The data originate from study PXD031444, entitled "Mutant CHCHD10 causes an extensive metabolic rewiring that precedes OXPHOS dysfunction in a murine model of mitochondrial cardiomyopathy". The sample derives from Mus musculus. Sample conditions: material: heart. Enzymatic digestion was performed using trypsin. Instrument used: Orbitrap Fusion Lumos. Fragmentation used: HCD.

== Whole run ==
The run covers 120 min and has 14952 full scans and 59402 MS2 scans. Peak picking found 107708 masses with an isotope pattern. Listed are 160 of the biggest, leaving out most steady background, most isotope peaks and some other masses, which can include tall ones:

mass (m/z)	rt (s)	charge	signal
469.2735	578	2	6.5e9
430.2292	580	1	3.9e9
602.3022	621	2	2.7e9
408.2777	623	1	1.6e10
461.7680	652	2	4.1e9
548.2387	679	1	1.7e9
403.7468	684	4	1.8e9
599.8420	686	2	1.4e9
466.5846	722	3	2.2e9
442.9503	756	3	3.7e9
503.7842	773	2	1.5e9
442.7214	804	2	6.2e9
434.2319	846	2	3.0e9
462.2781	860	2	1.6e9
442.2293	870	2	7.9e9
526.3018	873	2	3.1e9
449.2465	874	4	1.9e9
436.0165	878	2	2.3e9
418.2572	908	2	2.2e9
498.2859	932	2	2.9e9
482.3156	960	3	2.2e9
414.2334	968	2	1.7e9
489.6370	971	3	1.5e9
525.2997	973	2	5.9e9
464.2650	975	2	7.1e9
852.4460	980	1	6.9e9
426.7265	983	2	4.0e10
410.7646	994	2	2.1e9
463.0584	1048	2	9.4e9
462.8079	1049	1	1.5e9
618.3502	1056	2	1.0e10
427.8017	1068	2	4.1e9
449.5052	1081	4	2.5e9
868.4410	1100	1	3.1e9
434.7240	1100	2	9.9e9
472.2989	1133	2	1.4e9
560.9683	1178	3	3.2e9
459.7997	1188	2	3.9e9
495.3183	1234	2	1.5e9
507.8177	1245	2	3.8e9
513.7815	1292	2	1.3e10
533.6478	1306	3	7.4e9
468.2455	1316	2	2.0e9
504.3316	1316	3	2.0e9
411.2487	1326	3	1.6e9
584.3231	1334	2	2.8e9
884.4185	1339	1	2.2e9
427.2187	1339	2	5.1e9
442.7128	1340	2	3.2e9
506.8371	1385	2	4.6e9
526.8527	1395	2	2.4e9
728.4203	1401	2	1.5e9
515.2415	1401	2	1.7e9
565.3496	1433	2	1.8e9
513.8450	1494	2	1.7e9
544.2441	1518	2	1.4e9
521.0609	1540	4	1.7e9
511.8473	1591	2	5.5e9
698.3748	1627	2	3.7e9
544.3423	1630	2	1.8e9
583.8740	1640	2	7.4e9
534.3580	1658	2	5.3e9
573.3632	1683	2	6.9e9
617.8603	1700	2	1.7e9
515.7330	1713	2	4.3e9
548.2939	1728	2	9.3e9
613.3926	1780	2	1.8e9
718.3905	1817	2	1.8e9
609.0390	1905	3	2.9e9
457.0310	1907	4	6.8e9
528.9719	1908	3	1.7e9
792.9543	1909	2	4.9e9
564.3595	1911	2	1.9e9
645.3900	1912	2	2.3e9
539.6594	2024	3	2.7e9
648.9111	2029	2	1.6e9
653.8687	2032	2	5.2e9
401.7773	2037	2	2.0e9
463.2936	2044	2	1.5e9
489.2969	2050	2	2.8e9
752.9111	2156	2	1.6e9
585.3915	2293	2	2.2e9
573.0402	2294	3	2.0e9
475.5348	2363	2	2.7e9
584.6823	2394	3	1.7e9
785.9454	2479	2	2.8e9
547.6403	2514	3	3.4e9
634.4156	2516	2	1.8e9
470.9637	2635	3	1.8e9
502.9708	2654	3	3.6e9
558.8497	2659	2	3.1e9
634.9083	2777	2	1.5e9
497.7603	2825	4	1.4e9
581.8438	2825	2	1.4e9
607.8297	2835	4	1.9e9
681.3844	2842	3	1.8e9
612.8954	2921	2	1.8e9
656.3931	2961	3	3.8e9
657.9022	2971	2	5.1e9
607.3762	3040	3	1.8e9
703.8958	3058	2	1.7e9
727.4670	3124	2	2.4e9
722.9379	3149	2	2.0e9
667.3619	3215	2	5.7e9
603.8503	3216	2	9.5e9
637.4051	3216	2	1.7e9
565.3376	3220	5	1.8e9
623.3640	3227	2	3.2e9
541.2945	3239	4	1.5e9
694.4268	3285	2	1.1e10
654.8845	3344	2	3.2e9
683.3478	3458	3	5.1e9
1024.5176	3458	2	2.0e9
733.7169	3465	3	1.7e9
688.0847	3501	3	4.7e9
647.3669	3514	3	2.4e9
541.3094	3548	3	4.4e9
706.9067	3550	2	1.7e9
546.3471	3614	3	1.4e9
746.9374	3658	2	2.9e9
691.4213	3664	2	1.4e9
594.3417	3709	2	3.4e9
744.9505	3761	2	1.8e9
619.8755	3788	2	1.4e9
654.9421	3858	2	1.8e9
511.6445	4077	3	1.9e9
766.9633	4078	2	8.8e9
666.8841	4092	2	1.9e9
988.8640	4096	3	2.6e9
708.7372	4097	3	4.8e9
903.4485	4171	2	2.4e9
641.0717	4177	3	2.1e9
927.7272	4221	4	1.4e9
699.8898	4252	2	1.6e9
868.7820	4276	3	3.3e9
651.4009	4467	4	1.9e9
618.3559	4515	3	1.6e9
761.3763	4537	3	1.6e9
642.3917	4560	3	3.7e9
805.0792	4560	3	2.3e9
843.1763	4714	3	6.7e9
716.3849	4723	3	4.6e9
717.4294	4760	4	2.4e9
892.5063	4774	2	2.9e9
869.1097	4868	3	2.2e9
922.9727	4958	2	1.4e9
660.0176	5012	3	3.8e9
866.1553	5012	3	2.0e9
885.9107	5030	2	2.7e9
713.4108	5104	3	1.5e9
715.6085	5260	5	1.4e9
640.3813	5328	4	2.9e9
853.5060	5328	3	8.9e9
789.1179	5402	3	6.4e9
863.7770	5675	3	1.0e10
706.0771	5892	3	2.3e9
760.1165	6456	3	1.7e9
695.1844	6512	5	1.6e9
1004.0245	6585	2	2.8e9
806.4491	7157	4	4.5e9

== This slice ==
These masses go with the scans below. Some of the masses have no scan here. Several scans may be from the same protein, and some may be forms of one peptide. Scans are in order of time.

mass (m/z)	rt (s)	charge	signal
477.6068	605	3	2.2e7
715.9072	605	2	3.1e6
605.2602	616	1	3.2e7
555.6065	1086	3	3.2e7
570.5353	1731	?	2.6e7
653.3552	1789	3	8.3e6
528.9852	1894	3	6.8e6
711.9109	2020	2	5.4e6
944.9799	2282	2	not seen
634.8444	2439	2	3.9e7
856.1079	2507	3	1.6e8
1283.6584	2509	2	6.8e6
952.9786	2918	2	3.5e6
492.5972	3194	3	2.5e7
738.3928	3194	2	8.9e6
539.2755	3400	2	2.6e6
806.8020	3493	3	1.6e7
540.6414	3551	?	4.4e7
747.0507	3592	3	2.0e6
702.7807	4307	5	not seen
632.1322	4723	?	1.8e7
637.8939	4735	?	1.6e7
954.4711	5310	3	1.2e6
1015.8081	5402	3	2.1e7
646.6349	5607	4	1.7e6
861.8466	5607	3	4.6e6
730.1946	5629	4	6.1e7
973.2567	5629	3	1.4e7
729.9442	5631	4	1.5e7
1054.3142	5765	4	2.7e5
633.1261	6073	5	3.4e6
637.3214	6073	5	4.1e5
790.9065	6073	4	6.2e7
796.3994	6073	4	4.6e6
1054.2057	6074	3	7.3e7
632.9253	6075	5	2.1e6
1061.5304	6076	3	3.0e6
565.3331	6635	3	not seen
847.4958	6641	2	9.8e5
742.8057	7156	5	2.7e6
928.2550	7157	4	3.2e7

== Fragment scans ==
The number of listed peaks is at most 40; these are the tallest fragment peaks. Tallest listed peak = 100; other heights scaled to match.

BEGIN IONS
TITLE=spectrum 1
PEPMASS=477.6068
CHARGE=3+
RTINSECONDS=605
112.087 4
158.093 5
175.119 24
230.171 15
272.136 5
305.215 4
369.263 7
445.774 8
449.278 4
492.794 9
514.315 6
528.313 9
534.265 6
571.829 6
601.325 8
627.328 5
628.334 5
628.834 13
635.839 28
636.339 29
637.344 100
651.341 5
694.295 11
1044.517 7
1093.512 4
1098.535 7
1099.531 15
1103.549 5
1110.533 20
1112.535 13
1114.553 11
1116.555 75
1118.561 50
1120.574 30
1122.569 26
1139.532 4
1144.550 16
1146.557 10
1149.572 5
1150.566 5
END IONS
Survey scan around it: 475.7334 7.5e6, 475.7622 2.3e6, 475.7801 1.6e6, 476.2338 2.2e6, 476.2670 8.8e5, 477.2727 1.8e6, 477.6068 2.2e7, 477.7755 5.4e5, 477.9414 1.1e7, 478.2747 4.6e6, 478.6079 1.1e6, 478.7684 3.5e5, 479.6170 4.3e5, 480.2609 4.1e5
Fragment matches:
175.119  y_1
694.295  y_6
492.794  b_3^2
528.313  b_4^2
369.263  b_1^2
571.829  b_5^2
534.265  y_5
158.093  y_1-NH3
272.136  y_2-NH3
112.087  imm R-NH3
305.215  tag ion
449.278  b_2^2
Candidate: [+304.2071]-K[+304.2071]C[+57.0215]SASNR
Probability correct: 90%
Source protein: Small ribosomal subunit protein eS21 (Rps21, Q9CQR2)

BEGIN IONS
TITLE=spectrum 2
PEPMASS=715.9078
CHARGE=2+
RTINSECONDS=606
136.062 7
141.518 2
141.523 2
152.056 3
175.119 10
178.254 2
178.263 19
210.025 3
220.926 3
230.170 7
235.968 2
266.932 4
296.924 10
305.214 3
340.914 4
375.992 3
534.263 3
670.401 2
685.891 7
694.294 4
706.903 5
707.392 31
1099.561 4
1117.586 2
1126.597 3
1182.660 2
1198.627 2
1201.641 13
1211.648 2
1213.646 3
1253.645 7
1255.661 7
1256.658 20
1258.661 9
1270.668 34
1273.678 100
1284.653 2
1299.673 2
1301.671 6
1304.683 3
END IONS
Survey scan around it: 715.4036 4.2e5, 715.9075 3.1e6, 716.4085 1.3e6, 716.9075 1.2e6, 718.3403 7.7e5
The same neutral mass as scan 1, at another charge and at about the same time. Recurring here: scan 1's y_1, y_5 and y_6.
Fragment matches:
707.392  prec-NH3^2
175.119  y_1
706.903  prec-H2O^2
694.294  y_6
534.263  y_5
305.214  tag ion
Candidate: [+304.2071]-K[+304.2071]C[+57.0215]SASNR
Probability correct: 90%
Source protein: Small ribosomal subunit protein eS21 (Rps21, Q9CQR2)

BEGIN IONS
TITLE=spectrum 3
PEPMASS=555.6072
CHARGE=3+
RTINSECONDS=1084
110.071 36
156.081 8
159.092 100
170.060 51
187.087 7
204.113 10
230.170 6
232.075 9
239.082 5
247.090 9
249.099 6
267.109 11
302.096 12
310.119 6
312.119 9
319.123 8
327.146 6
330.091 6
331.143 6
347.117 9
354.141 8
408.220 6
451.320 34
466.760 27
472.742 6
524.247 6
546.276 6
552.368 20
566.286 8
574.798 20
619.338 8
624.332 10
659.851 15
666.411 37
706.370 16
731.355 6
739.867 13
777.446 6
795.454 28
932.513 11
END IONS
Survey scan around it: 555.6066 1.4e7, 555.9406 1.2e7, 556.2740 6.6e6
Fragment matches:
159.092  imm W
666.411  y_3
110.071  imm H
451.320  y_1
795.454  y_4
466.760  y_5^2
552.368  y_2
574.798  y_7^2
659.851  y_9^2
739.867  y_10^2
932.513  y_5
267.109  internal EH
624.332  y_8^2
232.075  internal C[+57.0215]A
347.117  b_2
354.141  internal SEH
566.286  y_7-NH3^2
319.123  a_2
777.446  y_4-H2O
731.355  y_10-NH3^2
249.099  internal EH-H2O
331.143  internal C[+57.0215]AV
Candidate: WC[+57.0215]AVSEHENTK[+304.2071]
Probability correct: 99%
Source protein: Serotransferrin (Tf, Q921I1)

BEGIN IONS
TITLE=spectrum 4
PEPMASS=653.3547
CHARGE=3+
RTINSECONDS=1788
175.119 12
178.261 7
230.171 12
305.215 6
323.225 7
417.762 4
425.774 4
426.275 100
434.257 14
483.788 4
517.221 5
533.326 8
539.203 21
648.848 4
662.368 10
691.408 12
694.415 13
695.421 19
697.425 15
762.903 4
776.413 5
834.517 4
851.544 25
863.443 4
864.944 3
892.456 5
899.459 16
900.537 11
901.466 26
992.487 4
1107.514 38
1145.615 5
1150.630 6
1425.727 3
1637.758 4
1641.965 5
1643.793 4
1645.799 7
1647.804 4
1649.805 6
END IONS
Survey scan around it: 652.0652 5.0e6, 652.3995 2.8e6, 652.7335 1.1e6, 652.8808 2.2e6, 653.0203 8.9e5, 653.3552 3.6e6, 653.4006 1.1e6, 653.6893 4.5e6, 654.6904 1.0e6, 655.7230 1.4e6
Fragment matches:
426.275  y_4^2
1107.514  b_7
851.544  y_4
434.257  b_1
175.119  y_1
662.368  b_3
533.326  b_2
305.215  tag ion
776.413  b_4
648.848  y_8^2
417.762  y_4-NH3^2
992.487  b_6
834.517  y_4-NH3
762.903  y_10^2
483.788  y_5^2
863.443  b_5
1425.727  y_9
Candidate: [+304.2071]-EVENSEDPK[+304.2071]FR
Probability correct: 99%
Source protein: Vinculin (Vcl, Q64727)

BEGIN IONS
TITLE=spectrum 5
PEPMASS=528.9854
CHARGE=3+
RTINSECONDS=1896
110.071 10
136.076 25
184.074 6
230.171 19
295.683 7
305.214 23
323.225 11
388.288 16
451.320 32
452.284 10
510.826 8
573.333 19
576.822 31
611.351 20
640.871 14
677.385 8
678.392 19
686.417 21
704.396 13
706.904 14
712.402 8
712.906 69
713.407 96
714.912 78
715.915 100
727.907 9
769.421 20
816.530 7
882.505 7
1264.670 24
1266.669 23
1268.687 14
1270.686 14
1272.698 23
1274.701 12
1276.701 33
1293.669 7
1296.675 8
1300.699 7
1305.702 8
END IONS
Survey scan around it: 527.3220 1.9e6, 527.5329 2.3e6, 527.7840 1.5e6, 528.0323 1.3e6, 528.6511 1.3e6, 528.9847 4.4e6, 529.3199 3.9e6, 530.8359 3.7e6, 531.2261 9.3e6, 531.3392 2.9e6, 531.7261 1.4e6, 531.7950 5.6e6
Fragment matches:
451.320  y_1
305.214  tag ion
686.417  b_3-NH3
769.421  y_4
611.351  y_2
573.333  b_2-NH3
712.402  y_3
882.505  y_5
295.683  b_2^2
816.530  b_4
Candidate: [+304.2071]-REILGTC[+57.0215]K[+304.2071]
Probability correct: 99%
Source protein: Vinculin (Vcl, Q64727)

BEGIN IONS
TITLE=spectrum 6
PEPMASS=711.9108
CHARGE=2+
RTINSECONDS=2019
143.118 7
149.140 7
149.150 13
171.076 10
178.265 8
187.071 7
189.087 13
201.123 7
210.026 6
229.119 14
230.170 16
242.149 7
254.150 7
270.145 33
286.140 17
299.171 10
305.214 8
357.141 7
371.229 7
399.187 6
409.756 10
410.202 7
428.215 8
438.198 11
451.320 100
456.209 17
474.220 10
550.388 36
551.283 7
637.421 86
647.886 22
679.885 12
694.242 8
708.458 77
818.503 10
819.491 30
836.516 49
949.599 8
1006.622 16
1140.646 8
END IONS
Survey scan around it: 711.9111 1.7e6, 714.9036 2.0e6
Fragment matches:
451.320  y_1
637.421  y_3
708.458  y_4
836.516  y_5
550.388  y_2
270.145  b_3-H2O
819.491  y_5-NH3
456.209  b_5-H2O
286.140  internal VEG
1006.622  y_7
229.119  internal VE
189.087  b_2
409.756  y_5-H2O^2
818.503  y_5-H2O
299.171  internal GIQ
474.220  b_5
171.076  b_2-H2O
428.215  internal EGIQ
305.214  tag ion
949.599  y_6
187.071  internal EG
201.123  internal TV
242.149  internal IQ
399.187  b_4-H2O
Candidate: STVEGIQASVK[+304.2071]
Probability correct: 99%
Source protein: Vinculin (Vcl, Q64727)

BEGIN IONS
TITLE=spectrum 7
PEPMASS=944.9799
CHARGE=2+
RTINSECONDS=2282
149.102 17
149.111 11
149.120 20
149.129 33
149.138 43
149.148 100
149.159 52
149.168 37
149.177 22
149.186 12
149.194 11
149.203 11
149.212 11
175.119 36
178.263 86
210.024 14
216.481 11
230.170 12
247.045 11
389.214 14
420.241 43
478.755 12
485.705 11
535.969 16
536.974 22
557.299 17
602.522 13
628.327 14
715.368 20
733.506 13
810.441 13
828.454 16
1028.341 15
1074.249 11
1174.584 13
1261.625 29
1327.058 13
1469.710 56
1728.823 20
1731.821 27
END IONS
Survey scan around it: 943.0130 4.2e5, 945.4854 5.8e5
Fragment matches:
1469.710  y_13
420.241  b_1
175.119  y_1
1261.625  y_11
715.368  b_4
557.299  b_2
828.454  b_5
628.327  b_3
389.214  y_3
810.441  b_5-H2O
1174.584  y_10
Candidate: [+304.2071]-DHASIQMNVAEVDR
Probability correct: 99%
Source protein: Small ribosomal subunit protein eS21 (Rps21, Q9CQR2)

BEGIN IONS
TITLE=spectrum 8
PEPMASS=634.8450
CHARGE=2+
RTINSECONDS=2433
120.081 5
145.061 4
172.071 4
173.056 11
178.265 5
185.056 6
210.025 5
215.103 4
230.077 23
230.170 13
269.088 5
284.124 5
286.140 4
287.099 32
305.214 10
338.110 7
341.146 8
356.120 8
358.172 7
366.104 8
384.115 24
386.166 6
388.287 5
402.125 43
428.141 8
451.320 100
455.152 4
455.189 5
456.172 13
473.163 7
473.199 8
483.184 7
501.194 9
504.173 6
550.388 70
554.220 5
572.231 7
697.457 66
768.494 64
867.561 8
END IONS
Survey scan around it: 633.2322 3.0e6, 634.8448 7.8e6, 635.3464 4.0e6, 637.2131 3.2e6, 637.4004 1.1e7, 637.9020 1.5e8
Fragment matches:
451.320  y_1
550.388  y_2
697.457  y_3
768.494  y_4
402.125  b_5
287.099  b_4
384.115  b_5-H2O
230.077  b_3
173.056  b_2
305.214  tag ion
501.194  b_6
473.199  a_6
867.561  y_5
483.184  b_6-H2O
572.231  b_7
269.088  b_4-H2O
554.220  b_7-H2O
120.081  imm F
215.103  internal DV
286.140  internal DVA
145.061  a_2
172.071  internal GGG
Candidate: DGGGDVAFVK[+304.2071]
Probability correct: 99%
Source protein: Serotransferrin (Tf, Q921I1)

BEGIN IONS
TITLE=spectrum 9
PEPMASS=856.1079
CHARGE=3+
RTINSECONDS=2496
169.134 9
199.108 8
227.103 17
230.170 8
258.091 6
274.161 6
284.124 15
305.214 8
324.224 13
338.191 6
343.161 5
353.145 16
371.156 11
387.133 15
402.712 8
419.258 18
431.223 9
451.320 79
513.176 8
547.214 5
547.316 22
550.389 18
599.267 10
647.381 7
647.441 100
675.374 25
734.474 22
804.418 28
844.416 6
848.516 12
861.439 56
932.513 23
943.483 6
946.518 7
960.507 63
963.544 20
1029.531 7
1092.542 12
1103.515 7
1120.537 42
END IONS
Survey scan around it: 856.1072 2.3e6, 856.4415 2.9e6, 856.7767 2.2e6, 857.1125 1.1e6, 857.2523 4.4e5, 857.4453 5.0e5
Fragment matches:
647.441  y_3
451.320  y_1
960.507  b_6
861.439  b_5
1120.537  b_7
804.418  b_4
675.374  b_3
932.513  a_6
547.316  b_2
734.474  y_4
963.544  y_6
419.258  b_1
550.389  y_2
227.103  internal PE
387.133  internal C[+57.0215]PE
284.124  internal PEG
324.224  y_3^2
1092.542  a_7
848.516  y_5
371.156  internal PEGS
599.267  internal PEGSID
199.108  internal PE-CO
305.214  tag ion
1103.515  b_7-NH3
647.381  a_3
946.518  y_6-NH3
844.416  b_5-NH3
943.483  b_6-NH3
258.091  internal C[+57.0215]P
343.161  internal IDN
Candidate: [+304.2071]-NQQEGVC[+57.0215]PEGSIDNSPVK[+304.2071]
Probability correct: 99%
Source protein: Serotransferrin (Tf, Q921I1)

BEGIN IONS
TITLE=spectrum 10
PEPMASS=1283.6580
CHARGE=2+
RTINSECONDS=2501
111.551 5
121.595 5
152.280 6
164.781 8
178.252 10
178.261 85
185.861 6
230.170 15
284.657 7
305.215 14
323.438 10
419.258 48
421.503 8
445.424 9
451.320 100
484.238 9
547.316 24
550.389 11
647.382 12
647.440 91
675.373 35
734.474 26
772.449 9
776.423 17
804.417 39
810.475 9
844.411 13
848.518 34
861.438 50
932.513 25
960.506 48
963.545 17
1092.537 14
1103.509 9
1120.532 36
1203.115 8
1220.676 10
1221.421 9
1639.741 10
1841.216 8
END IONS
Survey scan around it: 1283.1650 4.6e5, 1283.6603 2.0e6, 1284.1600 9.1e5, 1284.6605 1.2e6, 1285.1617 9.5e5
The same neutral mass as scan 9, in a different charge state and at about the same time. The peaks in common include that scan's b_6, b_7, y_1, y_2, y_3, y_4, y_5 and y_6.
Fragment matches:
451.320  y_1
647.440  y_3
861.438  b_5
419.258  b_1
960.506  b_6
804.417  b_4
1120.532  b_7
675.373  b_3
848.518  y_5
734.474  y_4
932.513  a_6
547.316  b_2
963.545  y_6
776.423  a_4
1092.537  a_7
305.215  tag ion
844.411  b_5-NH3
647.382  a_3
550.389  y_2
1220.676  y_9
1103.509  b_7-NH3
484.238  internal PEGSI
Candidate: [+304.2071]-NQQEGVC[+57.0215]PEGSIDNSPVK[+304.2071]
Probability correct: 99%
Source protein: Serotransferrin (Tf, Q921I1)

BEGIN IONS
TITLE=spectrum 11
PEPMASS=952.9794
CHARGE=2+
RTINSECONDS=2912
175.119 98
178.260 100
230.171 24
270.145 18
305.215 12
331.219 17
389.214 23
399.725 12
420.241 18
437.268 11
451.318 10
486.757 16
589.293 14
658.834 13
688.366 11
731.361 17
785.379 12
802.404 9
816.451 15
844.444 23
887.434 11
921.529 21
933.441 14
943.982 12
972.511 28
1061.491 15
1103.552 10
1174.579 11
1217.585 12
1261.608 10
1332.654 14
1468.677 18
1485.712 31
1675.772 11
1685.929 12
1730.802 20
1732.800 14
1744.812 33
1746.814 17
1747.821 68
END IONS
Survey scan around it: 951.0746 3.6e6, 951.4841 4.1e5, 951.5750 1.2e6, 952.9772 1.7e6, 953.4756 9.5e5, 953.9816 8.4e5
Relative to scan 7, this peptide measures about 16.00 Da heavier. Shared peaks include scan 7's b_1, y_1, y_3, y_10 and y_11. Shifted by that mass: scan 7's b_4 to 731.361, b_5 to 844.444, y_13 to 1485.712.
Fragment matches:
175.119  y_1
1485.712  y_13
972.511  b_6
389.214  y_3
844.444  b_5
1730.802  b_13
1468.677  y_13-NH3
420.241  b_1
731.361  b_4
1061.491  y_9
816.451  a_5
933.441  y_8
1332.654  y_12
589.293  y_5
658.834  b_9^2
943.982  prec-H2O^2
305.215  tag ion
785.379  y_7-NH3
1217.585  b_8
1174.579  y_10
688.366  y_6
1103.552  b_7
1261.608  y_11
802.404  y_7
Candidate: [+304.2071]-DH[+15.9949]ASIQMNVAEVDR
Probability correct: 99%
Source protein: Small ribosomal subunit protein eS21 (Rps21, Q9CQR2)

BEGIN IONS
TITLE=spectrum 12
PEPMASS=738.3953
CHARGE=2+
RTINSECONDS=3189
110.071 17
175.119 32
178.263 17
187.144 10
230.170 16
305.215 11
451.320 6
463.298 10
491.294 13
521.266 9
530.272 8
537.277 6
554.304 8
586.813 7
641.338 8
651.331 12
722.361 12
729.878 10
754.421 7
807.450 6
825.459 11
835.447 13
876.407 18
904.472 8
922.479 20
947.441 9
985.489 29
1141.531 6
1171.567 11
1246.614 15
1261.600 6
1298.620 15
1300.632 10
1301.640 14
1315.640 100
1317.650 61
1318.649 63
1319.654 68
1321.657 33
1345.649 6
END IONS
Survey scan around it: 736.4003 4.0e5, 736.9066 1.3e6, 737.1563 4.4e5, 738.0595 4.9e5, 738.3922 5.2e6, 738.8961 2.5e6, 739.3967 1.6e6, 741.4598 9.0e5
Fragment matches:
175.119  y_1
985.489  y_8
922.479  b_5
110.071  imm H
835.447  b_4
491.294  b_1
651.331  b_2
722.361  b_3
305.215  tag ion
825.459  y_7
463.298  a_1
729.878  prec-NH3^2
521.266  b_6-H2O^2
554.304  y_4
641.338  y_5
530.272  b_6^2
904.472  b_5-H2O
754.421  y_6
586.813  b_7^2
537.277  y_4-NH3
807.450  y_7-H2O
Candidate: [+304.2071]-WC[+57.0215]ALSHLER
Probability correct: 99%
Source protein: Serotransferrin (Tf, Q921I1)

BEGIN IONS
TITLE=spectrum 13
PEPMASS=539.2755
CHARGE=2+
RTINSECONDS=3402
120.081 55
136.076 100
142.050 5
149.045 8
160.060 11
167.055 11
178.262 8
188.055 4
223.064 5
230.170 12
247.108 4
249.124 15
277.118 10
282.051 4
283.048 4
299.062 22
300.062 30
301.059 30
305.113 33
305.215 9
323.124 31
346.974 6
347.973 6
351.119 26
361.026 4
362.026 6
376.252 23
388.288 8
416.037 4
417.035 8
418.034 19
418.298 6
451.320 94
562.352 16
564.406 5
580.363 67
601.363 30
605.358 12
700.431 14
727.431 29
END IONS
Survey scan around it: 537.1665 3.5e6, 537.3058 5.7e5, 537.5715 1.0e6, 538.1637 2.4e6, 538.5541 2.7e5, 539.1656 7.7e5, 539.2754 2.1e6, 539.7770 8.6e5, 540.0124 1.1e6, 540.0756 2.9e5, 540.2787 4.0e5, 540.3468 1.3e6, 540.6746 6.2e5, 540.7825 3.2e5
Fragment matches: -
Candidate: unassigned

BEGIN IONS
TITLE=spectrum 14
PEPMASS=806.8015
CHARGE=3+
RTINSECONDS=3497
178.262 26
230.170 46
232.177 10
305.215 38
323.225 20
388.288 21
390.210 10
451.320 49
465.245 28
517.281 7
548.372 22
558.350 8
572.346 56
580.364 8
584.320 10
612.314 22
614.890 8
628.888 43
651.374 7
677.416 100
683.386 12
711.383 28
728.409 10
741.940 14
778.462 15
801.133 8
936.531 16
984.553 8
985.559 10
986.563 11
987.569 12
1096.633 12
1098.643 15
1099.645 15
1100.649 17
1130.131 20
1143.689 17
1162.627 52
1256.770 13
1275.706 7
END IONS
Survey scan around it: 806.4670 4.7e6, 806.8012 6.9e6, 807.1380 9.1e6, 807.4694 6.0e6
Fragment matches:
677.416  y_3
572.346  b_4^2
1162.627  y_8
451.320  y_1
628.888  b_5^2
305.215  tag ion
711.383  b_3
465.245  b_1
612.314  b_2
1143.689  b_4
936.531  y_6
778.462  y_4
741.940  b_7^2
1256.770  b_5
683.386  a_3
584.320  a_2
801.133  prec-NH3^3
580.364  y_2
1275.706  y_9
Candidate: [+304.2071]-C[+57.0215]FVK[+304.2071]LPEGTTPEK[+304.2071]
Probability correct: 99%
Source protein: Serotransferrin (Tf, Q921I1)

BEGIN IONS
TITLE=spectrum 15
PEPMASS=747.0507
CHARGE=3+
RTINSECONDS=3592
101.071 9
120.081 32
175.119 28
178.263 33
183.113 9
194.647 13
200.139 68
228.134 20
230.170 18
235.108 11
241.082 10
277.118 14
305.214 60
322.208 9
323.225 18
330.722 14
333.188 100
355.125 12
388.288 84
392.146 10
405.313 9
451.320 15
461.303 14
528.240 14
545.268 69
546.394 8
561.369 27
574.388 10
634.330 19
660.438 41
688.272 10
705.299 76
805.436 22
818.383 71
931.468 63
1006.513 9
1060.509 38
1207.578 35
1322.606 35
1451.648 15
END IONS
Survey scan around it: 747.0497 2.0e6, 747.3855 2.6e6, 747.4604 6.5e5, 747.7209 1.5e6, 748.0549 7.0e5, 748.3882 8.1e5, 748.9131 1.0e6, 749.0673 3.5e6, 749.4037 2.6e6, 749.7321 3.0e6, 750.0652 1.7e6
Fragment matches:
333.188  y_3
705.299  y_6
818.383  y_7
545.268  y_5
200.139  a_2
931.468  y_8
305.214  tag ion
660.438  b_3
1060.509  y_9
1322.606  y_11
1207.578  y_10
120.081  imm F
175.119  y_1
561.369  internal K[+304.2071]Q
805.436  internal K[+304.2071]QED
228.134  b_2
1451.648  y_12
330.722  b_3^2
277.118  internal FE
528.240  y_5-NH3
392.146  internal EDF
688.272  y_6-NH3
1006.513  y_14^2
101.071  imm Q
322.208  b_3-NH3^2
546.394  internal LK[+304.2071]
Candidate: NLK[+304.2071]QEDFELLC[+57.0215]PDGTR
Probability correct: 99%
Source protein: Serotransferrin (Tf, Q921I1)

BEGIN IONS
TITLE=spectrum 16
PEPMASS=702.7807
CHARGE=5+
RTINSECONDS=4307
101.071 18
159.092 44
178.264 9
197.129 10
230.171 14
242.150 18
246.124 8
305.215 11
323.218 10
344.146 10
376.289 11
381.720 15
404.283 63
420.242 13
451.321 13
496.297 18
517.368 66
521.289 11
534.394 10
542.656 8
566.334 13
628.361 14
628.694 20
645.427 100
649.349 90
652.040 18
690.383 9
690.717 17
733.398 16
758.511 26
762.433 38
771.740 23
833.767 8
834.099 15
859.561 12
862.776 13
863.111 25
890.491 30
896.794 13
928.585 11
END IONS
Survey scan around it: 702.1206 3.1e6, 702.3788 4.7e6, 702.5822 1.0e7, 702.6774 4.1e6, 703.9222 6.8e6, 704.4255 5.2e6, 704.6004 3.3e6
Fragment matches:
645.427  b_3
517.368  b_2
404.283  b_1
159.092  imm W
758.511  b_4
101.071  imm Q
859.561  b_5
376.289  a_1
305.215  tag ion
928.585  b_6-H2O
Candidate: [+304.2071]-VLQLTSWDEDAWASK[+304.2071]DTEAM[+15.9949]K[+304.2071]R selected as M+1
Probability correct: 40%
Alternatives: [+304.2071]-VLQLTSWDEDAW[+15.9949]ASK[+304.2071]DTEAMK[+304.2071]R selected as M+1 - 10%; [+304.2071]-VLQLTSW[+15.9949]DEDAWASK[+304.2071]DTEAMK[+304.2071]R selected as M+1 - 10%
The peaks do not settle the modification site.
Source protein: Vinculin (Vcl, Q64727), if the peptide is right

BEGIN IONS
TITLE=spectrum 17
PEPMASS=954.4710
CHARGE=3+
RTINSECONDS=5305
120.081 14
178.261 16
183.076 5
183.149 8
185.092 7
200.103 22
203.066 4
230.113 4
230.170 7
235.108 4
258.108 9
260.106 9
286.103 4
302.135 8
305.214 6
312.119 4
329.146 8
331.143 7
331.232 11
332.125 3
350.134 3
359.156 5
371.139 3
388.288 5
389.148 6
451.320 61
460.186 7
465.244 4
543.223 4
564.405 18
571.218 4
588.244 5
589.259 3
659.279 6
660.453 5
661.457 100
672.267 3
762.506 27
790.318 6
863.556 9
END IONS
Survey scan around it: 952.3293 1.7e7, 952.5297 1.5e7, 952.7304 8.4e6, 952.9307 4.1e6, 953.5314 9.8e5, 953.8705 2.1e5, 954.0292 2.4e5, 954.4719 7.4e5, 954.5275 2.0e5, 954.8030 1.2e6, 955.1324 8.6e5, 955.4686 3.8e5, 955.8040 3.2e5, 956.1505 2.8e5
Fragment matches:
661.457  y_3
451.320  y_1
762.506  y_4
200.103  b_2
564.405  y_2
120.081  imm F
331.232  y_3^2
260.106  internal QM
258.108  internal QE
863.556  y_5
302.135  internal VSD
329.146  internal QEA
460.186  internal MQEA
331.143  b_3
790.318  b_7
389.148  internal MQE
305.214  tag ion
659.279  b_6
359.156  internal TQE
183.076  b_2-NH3
588.244  b_5
571.218  b_5-NH3
230.113  internal TQ
203.066  internal SD
235.108  internal FS
332.125  internal EAM
371.139  internal MQE-H2O
350.134  internal FSD
Candidate: AQMQEAMTQEVSDVFSDTTTPIK[+304.2071]
Probability correct: 90%
Source protein: Vinculin (Vcl, Q64727)

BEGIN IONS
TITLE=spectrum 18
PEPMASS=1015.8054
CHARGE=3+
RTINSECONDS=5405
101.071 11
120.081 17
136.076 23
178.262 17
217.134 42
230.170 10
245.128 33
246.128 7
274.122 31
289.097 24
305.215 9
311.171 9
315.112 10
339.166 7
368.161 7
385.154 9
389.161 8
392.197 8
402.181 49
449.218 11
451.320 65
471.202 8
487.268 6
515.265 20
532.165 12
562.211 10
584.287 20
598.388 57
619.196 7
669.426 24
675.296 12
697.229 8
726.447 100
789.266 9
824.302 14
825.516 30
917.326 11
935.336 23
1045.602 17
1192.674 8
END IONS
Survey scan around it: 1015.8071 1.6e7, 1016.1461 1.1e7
Fragment matches:
726.447  y_4
451.320  y_1
598.388  y_2
402.181  b_3
217.134  internal PF-CO
245.128  internal PF
274.122  b_2
825.516  y_5
669.426  y_3
289.097  internal C[+57.0215]Q
136.076  imm Y
515.265  b_4
1045.602  y_7
120.081  imm F
532.165  internal PGC[+57.0215]GC[+57.0215]
675.296  b_5
449.218  internal PFFG
101.071  imm Q
315.112  internal C[+57.0215]PG
562.211  internal C[+57.0215]QLC[+57.0215]
385.154  b_3-NH3
305.215  tag ion
392.197  internal PFF
1192.674  y_8
246.128  a_2
368.161  internal FGY
619.196  internal PGC[+57.0215]GC[+57.0215]S
487.268  a_4
Candidate: LC[+57.0215]QLC[+57.0215]PGC[+57.0215]GC[+57.0215]SSTQPFFGYVGAFK[+304.2071]
Probability correct: 90%
Source protein: Serotransferrin (Tf, Q921I1)

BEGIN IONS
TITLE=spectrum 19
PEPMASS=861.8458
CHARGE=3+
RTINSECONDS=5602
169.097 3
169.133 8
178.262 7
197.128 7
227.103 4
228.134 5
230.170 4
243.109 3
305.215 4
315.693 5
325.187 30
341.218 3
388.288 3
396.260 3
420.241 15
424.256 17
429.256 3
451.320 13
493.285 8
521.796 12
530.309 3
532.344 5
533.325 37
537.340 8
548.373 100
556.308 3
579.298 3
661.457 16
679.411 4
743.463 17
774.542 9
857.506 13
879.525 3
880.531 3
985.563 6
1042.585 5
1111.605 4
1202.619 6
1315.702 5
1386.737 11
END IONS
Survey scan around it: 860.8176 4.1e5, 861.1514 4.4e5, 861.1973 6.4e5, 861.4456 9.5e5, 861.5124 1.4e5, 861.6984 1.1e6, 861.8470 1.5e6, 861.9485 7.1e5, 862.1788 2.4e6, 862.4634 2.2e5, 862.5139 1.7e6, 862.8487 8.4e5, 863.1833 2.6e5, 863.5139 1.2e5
Fragment matches:
548.373  y_2
533.325  b_2
325.187  internal PLN
424.256  internal PVQV
743.463  b_4
661.457  y_3
420.241  b_1
451.320  y_1
857.506  b_5
1386.737  b_10
774.542  y_4
169.133  internal PV-CO
537.340  internal PVQVI
197.128  internal PV
1202.619  b_8
985.563  b_6
1315.702  b_9
228.134  internal LN
1042.585  b_7
305.215  tag ion
169.097  internal AP
243.109  internal NQ
341.218  internal QVI
Candidate: [+304.2071]-DIPLNQGC[+57.0215]LAPVQVIIPK[+304.2071]
Probability correct: 99%
Source protein: 5-oxoprolinase (Oplah, Q8K010)

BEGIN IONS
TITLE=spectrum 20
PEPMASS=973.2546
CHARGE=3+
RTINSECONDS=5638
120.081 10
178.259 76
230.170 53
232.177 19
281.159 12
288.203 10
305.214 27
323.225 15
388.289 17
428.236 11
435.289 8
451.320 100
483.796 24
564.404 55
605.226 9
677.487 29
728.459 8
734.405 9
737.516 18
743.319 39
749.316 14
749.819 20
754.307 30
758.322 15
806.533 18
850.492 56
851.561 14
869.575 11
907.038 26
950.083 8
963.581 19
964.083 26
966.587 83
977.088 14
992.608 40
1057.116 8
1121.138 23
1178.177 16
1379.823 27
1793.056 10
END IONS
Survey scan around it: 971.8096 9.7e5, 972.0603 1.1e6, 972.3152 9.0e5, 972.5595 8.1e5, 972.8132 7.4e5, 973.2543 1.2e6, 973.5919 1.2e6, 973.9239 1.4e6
Fragment matches:
451.320  y_1
966.587  b_3
850.492  b_7^2
564.404  y_2
992.608  y_5
677.487  y_3
305.214  tag ion
964.083  b_9^2 iso1
907.038  b_8^2
483.796  b_3^2
1121.138  b_11^2
963.581  b_9^2
737.516  b_1
806.533  y_4
851.561  b_2
734.405  internal N[+0.9840]GK[+304.2071]E
728.459  b_5^2
Candidate: [+304.2071]-K[+304.2071]NN[+0.9840]GK[+304.2071]EDLIWEILK[+304.2071]
Probability correct: 99%
Source protein: Serotransferrin (Tf, Q921I1)

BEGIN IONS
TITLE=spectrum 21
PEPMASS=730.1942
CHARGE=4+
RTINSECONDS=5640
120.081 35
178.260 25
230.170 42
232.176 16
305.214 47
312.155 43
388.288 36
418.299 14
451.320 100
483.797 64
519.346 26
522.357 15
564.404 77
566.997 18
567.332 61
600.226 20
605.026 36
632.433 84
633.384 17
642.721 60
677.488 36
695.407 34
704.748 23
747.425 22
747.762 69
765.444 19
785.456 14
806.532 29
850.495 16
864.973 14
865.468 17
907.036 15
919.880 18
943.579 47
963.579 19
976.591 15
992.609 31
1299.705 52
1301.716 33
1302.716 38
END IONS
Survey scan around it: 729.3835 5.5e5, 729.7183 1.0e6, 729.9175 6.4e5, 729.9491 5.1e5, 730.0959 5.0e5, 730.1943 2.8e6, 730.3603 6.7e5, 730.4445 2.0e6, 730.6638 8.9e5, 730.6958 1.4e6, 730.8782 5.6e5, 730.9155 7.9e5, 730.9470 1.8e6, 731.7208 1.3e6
Same neutral mass as scan 20, in a different charge state and at about the same time. Recurring here: that scan's b_7^2, b_8^2, b_9^2, y_1, y_2, y_3, y_4 and y_5.
Fragment matches:
451.320  y_1
564.404  y_2
747.762  b_11^3
483.797  b_3^2
567.332  b_7^3
642.721  b_9^3
305.214  tag ion
605.026  b_8^3
677.488  y_3
992.609  y_5
806.532  y_4
704.748  b_10^3
963.579  b_9^2
850.495  b_7^2
907.036  b_8^2
976.591  y_11^2
785.456  b_12^3
Candidate: [+304.2071]-K[+304.2071]NN[+0.9840]GK[+304.2071]EDLIWEILK[+304.2071]
Probability correct: 95%
Source protein: Serotransferrin (Tf, Q921I1)

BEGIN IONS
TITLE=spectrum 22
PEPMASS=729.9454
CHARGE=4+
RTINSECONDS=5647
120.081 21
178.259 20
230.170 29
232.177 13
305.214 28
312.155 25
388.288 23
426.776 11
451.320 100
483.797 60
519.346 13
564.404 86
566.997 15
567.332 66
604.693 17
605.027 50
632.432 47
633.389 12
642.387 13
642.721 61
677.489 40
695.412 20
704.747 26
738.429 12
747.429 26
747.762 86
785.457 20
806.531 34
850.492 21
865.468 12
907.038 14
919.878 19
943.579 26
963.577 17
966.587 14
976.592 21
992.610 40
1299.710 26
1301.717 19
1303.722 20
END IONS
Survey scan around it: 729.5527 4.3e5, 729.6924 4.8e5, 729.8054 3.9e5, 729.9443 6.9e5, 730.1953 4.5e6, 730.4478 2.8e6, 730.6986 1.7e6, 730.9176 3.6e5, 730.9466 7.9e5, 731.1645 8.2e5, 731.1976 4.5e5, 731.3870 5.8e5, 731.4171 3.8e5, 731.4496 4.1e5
Relative to scan 20, the neutral mass is about 0.99 Da lighter. Recurring here: that scan's y_1, y_2, y_3, y_4 and y_5.
Fragment matches:
451.320  y_1
564.404  y_2
992.610  y_5
677.489  y_3
806.531  y_4
305.214  tag ion
747.429  b_11^3
976.592  y_11^2
604.693  b_8^3
566.997  b_7^3
642.387  b_9^3
Candidate: [+304.2071]-K[+304.2071]NNGK[+304.2071]EDLIWEILK[+304.2071]
Probability correct: 99%
Source protein: Serotransferrin (Tf, Q921I1)

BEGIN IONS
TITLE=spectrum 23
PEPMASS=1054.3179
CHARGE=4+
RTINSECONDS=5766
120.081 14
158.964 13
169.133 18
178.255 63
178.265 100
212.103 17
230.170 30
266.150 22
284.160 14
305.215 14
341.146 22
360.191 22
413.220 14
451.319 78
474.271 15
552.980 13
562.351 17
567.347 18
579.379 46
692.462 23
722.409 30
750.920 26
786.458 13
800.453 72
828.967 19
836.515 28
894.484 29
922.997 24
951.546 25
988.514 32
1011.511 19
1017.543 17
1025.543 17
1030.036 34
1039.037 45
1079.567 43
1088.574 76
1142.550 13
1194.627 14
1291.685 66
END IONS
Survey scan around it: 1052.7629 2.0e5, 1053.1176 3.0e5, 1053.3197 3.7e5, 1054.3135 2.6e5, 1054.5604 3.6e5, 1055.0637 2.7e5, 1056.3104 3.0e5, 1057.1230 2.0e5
Fragment matches:
451.319  y_1
1088.574  b_16^2
800.453  b_10^2
1291.685  y_9
579.379  y_2
1039.037  b_15^2
1079.567  b_16-H2O^2
1030.036  b_15-H2O^2
988.514  b_14^2
722.409  b_8^2
894.484  b_12^2
836.515  y_5
750.920  b_9^2
951.546  y_6
922.997  b_13^2
692.462  y_3
341.146  internal PNE
266.150  internal PVS-H2O
828.967  b_11^2
1011.511  b_7
567.347  b_2
562.351  y_2-NH3
212.103  internal PN
305.215  tag ion
120.081  imm F
284.160  internal PVS
1194.627  y_8
Candidate: [+304.2071]-YVGGTNDK[+304.2071]GVGMGMTVPVSFAVFPNEDGSLQK[+304.2071]
Probability correct: 90%
Source protein: Heme-binding protein 1 (Hebp1, A0A140T8J4)

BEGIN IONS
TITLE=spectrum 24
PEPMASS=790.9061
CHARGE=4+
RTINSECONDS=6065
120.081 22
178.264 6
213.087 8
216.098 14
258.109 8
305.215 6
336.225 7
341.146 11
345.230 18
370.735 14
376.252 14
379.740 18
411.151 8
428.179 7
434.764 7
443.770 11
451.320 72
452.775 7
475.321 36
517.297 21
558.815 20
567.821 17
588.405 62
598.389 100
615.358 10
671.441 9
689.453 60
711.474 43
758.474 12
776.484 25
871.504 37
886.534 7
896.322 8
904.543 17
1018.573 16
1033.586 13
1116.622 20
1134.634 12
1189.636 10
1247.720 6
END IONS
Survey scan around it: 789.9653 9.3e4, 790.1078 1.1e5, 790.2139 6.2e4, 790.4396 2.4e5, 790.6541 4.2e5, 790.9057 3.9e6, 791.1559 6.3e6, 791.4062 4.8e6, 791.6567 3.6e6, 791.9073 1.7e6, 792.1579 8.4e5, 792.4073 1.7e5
Fragment matches:
598.389  y_2
451.320  y_1
588.405  b_3
689.453  b_4
711.474  y_3
871.504  y_4
475.321  b_2
776.484  b_5
120.081  imm F
1116.622  b_8-H2O
904.543  b_6
1018.573  y_5
216.098  internal SQ
376.252  b_1
1033.586  b_7
758.474  b_5-H2O
1134.634  b_8
1189.636  y_7
671.441  b_4-H2O
258.109  internal QE
886.534  b_6-H2O
305.215  tag ion
1247.720  b_9
Candidate: [+304.2071]-AVLTSQETLFGGSDC[+57.0215]TGNFC[+57.0215]LFK[+304.2071]
Probability correct: 99%
Source protein: Serotransferrin (Tf, Q921I1)

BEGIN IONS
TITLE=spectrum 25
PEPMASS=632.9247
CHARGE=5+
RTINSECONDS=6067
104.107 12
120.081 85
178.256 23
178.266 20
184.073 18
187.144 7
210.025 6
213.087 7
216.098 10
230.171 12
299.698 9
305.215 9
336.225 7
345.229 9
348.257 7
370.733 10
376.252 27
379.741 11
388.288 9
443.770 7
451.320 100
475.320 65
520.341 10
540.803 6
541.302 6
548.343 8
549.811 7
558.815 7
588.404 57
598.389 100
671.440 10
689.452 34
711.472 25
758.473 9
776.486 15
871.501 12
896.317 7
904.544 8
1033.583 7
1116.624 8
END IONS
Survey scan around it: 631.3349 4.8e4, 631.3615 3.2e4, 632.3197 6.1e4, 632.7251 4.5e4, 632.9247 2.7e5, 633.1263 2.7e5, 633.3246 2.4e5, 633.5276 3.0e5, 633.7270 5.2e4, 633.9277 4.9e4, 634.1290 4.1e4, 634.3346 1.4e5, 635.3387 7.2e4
Same neutral mass as scan 24, in a different charge state and at about the same time. Recurring here: that scan's b_4, b_5, b_6, b_7, y_1, y_2, y_3 and y_4.
Fragment matches:
598.389  y_2
451.320  y_1
120.081  imm F
475.320  b_2
588.404  b_3
689.452  b_4
376.252  b_1
711.472  y_3
776.486  b_5
871.501  y_4
216.098  internal SQ
671.440  b_4-H2O
305.215  tag ion
299.698  y_2^2
758.473  b_5-H2O
904.544  b_6
1116.624  b_8-H2O
348.257  a_1
1033.583  b_7
Candidate: [+304.2071]-AVLTSQETLFGGSDC[+57.0215]TGNFC[+57.0215]LFK[+304.2071]
Probability correct: 99%
Source protein: Serotransferrin (Tf, Q921I1)

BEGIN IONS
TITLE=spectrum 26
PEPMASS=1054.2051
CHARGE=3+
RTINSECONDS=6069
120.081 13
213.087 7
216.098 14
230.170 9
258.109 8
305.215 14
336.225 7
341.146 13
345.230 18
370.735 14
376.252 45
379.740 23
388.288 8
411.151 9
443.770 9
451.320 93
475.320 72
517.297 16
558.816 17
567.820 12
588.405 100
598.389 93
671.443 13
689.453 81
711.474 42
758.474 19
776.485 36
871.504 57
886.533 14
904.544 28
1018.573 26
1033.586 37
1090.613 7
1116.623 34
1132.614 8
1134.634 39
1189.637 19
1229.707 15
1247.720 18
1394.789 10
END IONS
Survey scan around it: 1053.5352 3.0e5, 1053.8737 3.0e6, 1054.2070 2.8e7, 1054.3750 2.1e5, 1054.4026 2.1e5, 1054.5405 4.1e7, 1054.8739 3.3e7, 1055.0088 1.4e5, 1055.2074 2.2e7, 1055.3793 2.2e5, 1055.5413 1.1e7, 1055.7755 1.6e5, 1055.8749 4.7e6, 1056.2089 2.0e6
The same neutral mass as scan 24, in a different charge state and at about the same time. The peaks in common include that scan's b_8, b_9, y_1, y_2, y_3, y_4, y_5 and y_7.
Fragment matches:
588.405  b_3
598.389  y_2
451.320  y_1
689.453  b_4
475.320  b_2
871.504  y_4
376.252  b_1
711.474  y_3
1134.634  b_8
1033.586  b_7
776.485  b_5
1116.623  b_8-H2O
904.544  b_6
1018.573  y_5
1189.637  y_7
758.474  b_5-H2O
1247.720  b_9
1229.707  b_9-H2O
216.098  internal SQ
886.533  b_6-H2O
305.215  tag ion
120.081  imm F
671.443  b_4-H2O
1394.789  b_10
1132.614  y_6
258.109  internal QE
Candidate: [+304.2071]-AVLTSQETLFGGSDC[+57.0215]TGNFC[+57.0215]LFK[+304.2071]
Probability correct: 99%
Source protein: Serotransferrin (Tf, Q921I1)

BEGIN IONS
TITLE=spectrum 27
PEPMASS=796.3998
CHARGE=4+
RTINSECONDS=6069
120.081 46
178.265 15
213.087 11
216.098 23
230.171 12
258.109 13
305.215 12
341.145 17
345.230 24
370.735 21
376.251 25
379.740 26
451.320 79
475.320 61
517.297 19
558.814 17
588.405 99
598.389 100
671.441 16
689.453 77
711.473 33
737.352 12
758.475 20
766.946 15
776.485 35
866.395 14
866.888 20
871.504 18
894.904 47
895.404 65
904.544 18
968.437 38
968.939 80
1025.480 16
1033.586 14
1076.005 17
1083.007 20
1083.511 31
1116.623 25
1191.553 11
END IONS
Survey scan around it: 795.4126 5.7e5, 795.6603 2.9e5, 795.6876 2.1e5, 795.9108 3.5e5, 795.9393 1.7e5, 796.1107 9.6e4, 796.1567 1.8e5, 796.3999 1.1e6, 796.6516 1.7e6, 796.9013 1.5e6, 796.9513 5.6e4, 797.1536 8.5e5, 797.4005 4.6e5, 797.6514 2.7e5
Compared with scan 24, the neutral mass is about 21.97 Da heavier. Shared peaks include that scan's b_4, b_5, b_6, b_7, y_1, y_2, y_3 and y_4.
Fragment matches:
598.389  y_2
588.405  b_3
968.939  y_14^2 iso1
451.320  y_1
689.453  b_4
895.404  y_13^2 iso1
475.320  b_2
894.904  y_13^2
120.081  imm F
968.437  y_14^2
776.485  b_5
711.473  y_3
376.251  b_1
1116.623  b_8-H2O
216.098  internal SQ
758.475  b_5-H2O
871.504  y_4
904.544  b_6
671.441  b_4-H2O
866.395  y_12^2
1033.586  b_7
258.109  internal QE
305.215  tag ion
Candidate: [+304.2071]-AVLTSQETLFGGSDC[+57.0215]TGNFC[+57.0215]LFK[+304.2071] + a sodium ion in place of a proton (+21.982 Da) (site open)
Probability correct: 90%
Source protein: Serotransferrin (Tf, Q921I1)

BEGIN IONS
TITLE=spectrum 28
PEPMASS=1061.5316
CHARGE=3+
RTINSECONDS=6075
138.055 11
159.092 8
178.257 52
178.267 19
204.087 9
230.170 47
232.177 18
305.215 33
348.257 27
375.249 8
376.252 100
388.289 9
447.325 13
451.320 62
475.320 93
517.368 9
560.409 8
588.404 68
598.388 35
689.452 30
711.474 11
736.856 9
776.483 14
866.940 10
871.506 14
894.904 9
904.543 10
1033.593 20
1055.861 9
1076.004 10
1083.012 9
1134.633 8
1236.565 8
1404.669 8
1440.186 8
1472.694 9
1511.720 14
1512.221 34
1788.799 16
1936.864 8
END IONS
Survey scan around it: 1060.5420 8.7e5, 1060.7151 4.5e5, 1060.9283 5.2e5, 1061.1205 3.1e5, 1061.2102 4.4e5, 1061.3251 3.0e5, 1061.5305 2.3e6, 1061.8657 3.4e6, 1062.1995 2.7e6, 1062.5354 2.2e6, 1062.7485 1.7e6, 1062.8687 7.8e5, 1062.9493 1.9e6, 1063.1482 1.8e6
Same neutral mass and time as scan 27, whose b_4, b_5, b_6, b_7, y_2, y_3, y_4 and y_13^2 recur. So it is probably the same peptide, though this scan can't settle it alone.
Fragment matches: -
Candidate: not identified

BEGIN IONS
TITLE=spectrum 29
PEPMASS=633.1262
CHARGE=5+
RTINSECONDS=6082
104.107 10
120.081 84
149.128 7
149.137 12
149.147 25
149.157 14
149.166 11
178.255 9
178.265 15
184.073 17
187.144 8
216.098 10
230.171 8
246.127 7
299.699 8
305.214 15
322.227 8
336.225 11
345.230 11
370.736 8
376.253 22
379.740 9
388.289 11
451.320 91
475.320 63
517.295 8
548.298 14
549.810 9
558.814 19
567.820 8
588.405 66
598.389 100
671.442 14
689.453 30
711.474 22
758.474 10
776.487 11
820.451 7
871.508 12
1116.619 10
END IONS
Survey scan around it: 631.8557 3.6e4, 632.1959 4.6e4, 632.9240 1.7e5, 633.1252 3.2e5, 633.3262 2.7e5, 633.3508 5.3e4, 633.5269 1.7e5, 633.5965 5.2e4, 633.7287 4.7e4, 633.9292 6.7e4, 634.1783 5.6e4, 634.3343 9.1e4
Fragment matches:
598.389  y_2
451.320  y_1
120.081  imm F
588.405  b_3
475.320  b_2
689.453  b_4
376.253  b_1
711.474  y_3
305.214  tag ion
671.442  b_4-H2O
871.508  y_4
776.487  b_5
1116.619  b_8-H2O
216.098  internal SQ
758.474  b_5-H2O
299.699  y_2^2
Candidate: [+304.2071]-AVLTSQETLFGGSDC[+57.0215]TGNFC[+57.0215]LFK[+304.2071] selected as M+1
Probability correct: 90%
Source protein: Serotransferrin (Tf, Q921I1)

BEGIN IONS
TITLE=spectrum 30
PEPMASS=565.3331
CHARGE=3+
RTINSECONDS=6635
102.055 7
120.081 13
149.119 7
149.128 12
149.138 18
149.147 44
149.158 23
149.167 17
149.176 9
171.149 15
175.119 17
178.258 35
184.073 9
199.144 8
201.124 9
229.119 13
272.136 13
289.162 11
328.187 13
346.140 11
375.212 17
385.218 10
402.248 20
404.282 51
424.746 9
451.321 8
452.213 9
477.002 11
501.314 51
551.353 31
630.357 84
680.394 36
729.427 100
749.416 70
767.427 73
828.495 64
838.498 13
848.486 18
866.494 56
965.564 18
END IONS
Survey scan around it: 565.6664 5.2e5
Fragment matches:
729.427  y_6
630.357  y_5
767.427  b_4
749.416  b_4-H2O
828.495  y_7
866.494  b_5
501.314  y_4
404.282  b_1
680.394  b_3
551.353  b_2
402.248  y_3
848.486  b_5-H2O
965.564  b_6
175.119  y_1
171.149  internal VV-CO
120.081  imm F
229.119  internal VE
838.498  a_5
272.136  y_2-NH3
328.187  internal VVE
289.162  y_2
385.218  y_3-NH3
201.124  internal VE-CO
199.144  internal VV
102.055  imm E
Candidate: [+304.2071]-VFESVVVEVLNR
Probability correct: 99%
Source protein: Intermembrane lipid transfer protein VPS13A (Vps13a, Q5H8C4)

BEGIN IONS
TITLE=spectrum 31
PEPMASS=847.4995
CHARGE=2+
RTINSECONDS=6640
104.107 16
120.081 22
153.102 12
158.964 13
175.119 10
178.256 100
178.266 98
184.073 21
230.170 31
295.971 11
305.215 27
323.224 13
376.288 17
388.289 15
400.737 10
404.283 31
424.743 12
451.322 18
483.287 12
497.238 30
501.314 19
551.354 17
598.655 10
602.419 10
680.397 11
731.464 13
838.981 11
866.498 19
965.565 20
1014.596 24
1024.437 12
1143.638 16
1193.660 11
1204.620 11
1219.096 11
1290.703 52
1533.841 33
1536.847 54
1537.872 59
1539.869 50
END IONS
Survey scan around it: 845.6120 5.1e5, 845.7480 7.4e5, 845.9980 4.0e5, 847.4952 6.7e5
The same neutral mass as scan 30, in a different charge state and at about the same time. The peaks in common include scan 30's b_1, b_2, b_3, b_5, b_6, y_1 and y_4.
Fragment matches:
1290.703  y_11
404.283  b_1
305.215  tag ion
1014.596  y_9
120.081  imm F
965.565  b_6
501.314  y_4
866.498  b_5
551.354  b_2
376.288  a_1
1143.638  y_10
1193.660  b_8
838.981  prec-NH3^2
680.397  b_3
175.119  y_1
Candidate: [+304.2071]-VFESVVVEVLNR
Probability correct: 99%
Source protein: Intermembrane lipid transfer protein VPS13A (Vps13a, Q5H8C4)

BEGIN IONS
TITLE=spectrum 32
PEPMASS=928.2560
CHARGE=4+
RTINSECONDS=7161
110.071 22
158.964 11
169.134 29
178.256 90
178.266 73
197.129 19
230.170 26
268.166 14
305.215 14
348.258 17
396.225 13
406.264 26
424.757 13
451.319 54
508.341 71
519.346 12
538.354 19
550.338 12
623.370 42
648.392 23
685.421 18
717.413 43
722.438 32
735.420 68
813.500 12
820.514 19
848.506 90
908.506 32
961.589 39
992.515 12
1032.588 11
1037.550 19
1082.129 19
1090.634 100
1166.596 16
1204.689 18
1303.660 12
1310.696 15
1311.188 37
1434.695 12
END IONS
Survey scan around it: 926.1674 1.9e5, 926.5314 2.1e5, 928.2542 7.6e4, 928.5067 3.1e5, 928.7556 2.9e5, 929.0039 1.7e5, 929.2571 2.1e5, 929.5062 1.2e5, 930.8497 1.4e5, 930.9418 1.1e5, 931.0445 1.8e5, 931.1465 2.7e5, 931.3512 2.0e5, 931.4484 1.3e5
Fragment matches:
1090.634  b_7
848.506  b_5
508.341  y_2
735.420  b_4
451.319  y_1
717.413  b_4-H2O
623.370  y_3
961.589  b_6
1311.188  y_21^2 iso1
908.506  y_6
722.438  y_4
169.134  internal PV-CO
406.264  b_1
648.392  b_3
110.071  imm H
1037.550  y_7
197.129  internal PV
1082.129  b_17^2
820.514  a_5
1166.596  y_8
1310.696  y_21^2
305.215  tag ion
268.166  internal PVA
396.225  internal PVAQ
1303.660  y_9
992.515  y_15^2
519.346  b_2
1434.695  y_10
1032.588  b_16^2
Candidate: [+304.2071]-TIESILEPVAQQISHLVIMHEEGEVDGK[+304.2071]
Probability correct: 99%
Source protein: Vinculin (Vcl, Q64727)

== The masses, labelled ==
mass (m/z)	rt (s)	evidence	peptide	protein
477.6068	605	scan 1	[+304.2071]-K[+304.2071]C[+57.0215]SASNR	Rps21
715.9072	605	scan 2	[+304.2071]-K[+304.2071]C[+57.0215]SASNR	Rps21
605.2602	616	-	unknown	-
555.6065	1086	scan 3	WC[+57.0215]AVSEHENTK[+304.2071]	Tf
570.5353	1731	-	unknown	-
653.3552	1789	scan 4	[+304.2071]-EVENSEDPK[+304.2071]FR	Vcl
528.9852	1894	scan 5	[+304.2071]-REILGTC[+57.0215]K[+304.2071]	Vcl
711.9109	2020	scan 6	STVEGIQASVK[+304.2071]	Vcl
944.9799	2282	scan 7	[+304.2071]-DHASIQMNVAEVDR	Rps21
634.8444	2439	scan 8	DGGGDVAFVK[+304.2071]	Tf
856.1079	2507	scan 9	[+304.2071]-NQQEGVC[+57.0215]PEGSIDNSPVK[+304.2071]	Tf
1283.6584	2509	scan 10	[+304.2071]-NQQEGVC[+57.0215]PEGSIDNSPVK[+304.2071]	Tf
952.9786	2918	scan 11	[+304.2071]-DH[+15.9949]ASIQMNVAEVDR	Rps21
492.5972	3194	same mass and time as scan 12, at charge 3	[+304.2071]-WC[+57.0215]ALSHLER	Tf
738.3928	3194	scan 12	[+304.2071]-WC[+57.0215]ALSHLER	Tf
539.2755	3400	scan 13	unknown	-
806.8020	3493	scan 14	[+304.2071]-C[+57.0215]FVK[+304.2071]LPEGTTPEK[+304.2071]	Tf
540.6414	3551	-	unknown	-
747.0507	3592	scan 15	NLK[+304.2071]QEDFELLC[+57.0215]PDGTR	Tf
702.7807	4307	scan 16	[+304.2071]-VLQLTSWDEDAWASK[+304.2071]DTEAM[+15.9949]K[+304.2071]R selected as M+1 (only a guess)	Vcl, if the peptide is right
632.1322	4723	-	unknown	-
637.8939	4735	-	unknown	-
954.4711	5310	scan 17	AQMQEAMTQEVSDVFSDTTTPIK[+304.2071]	Vcl
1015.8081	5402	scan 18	LC[+57.0215]QLC[+57.0215]PGC[+57.0215]GC[+57.0215]SSTQPFFGYVGAFK[+304.2071]	Tf
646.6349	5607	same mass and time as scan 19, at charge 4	[+304.2071]-DIPLNQGC[+57.0215]LAPVQVIIPK[+304.2071]	Oplah
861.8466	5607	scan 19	[+304.2071]-DIPLNQGC[+57.0215]LAPVQVIIPK[+304.2071]	Oplah
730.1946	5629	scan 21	[+304.2071]-K[+304.2071]NN[+0.9840]GK[+304.2071]EDLIWEILK[+304.2071]	Tf
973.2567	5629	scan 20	[+304.2071]-K[+304.2071]NN[+0.9840]GK[+304.2071]EDLIWEILK[+304.2071]	Tf
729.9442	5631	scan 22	[+304.2071]-K[+304.2071]NNGK[+304.2071]EDLIWEILK[+304.2071]	Tf
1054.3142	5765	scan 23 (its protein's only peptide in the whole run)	[+304.2071]-YVGGTNDK[+304.2071]GVGMGMTVPVSFAVFPNEDGSLQK[+304.2071]	Hebp1 (rests on one peptide)
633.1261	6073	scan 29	[+304.2071]-AVLTSQETLFGGSDC[+57.0215]TGNFC[+57.0215]LFK[+304.2071] selected as M+1	Tf
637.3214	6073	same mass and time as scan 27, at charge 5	[+304.2071]-AVLTSQETLFGGSDC[+57.0215]TGNFC[+57.0215]LFK[+304.2071] and a sodium ion in place of a proton (+21.982 Da), position not fixed by the fragments	Tf
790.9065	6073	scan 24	[+304.2071]-AVLTSQETLFGGSDC[+57.0215]TGNFC[+57.0215]LFK[+304.2071]	Tf
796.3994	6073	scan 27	[+304.2071]-AVLTSQETLFGGSDC[+57.0215]TGNFC[+57.0215]LFK[+304.2071] with a sodium ion in place of a proton (+21.982 Da); the site is not settled	Tf
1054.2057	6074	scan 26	[+304.2071]-AVLTSQETLFGGSDC[+57.0215]TGNFC[+57.0215]LFK[+304.2071]	Tf
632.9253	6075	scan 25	[+304.2071]-AVLTSQETLFGGSDC[+57.0215]TGNFC[+57.0215]LFK[+304.2071]	Tf
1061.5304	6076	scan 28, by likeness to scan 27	[+304.2071]-AVLTSQETLFGGSDC[+57.0215]TGNFC[+57.0215]LFK[+304.2071] and a sodium ion in place of a proton (+21.982 Da), position not fixed by the fragments	Tf
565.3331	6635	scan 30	[+304.2071]-VFESVVVEVLNR	Vps13a
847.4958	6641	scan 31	[+304.2071]-VFESVVVEVLNR	Vps13a
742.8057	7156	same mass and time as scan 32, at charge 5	[+304.2071]-TIESILEPVAQQISHLVIMHEEGEVDGK[+304.2071]	Vcl
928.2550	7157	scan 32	[+304.2071]-TIESILEPVAQQISHLVIMHEEGEVDGK[+304.2071]	Vcl

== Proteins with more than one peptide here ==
- Scans 1, 2, 7 and 11: 2 peptides of Small ribosomal subunit protein eS21 (Rps21, Q9CQR2). These scans cover residues 16-22 and 28-41 of its 83 residues.
- Scans 3, 8, 9, 10, 12, 14, 15, 18, 20, 21, 22, 24, 25, 26, 27 and 29: 9 peptides of Serotransferrin (Tf, Q921I1). These scans cover residues 27-37, 189-212, 216-225, 274-287, 344-370, 573-588, 619-641 and 655-667 of its 697 residues.
- Scans 4, 5, 6, 17 and 32: 5 peptides of Vinculin (Vcl, Q64727). These scans cover residues 8-35, 319-326, 585-607, 656-666 and 770-780 of its 1066 residues. Scan 16 may belong here too.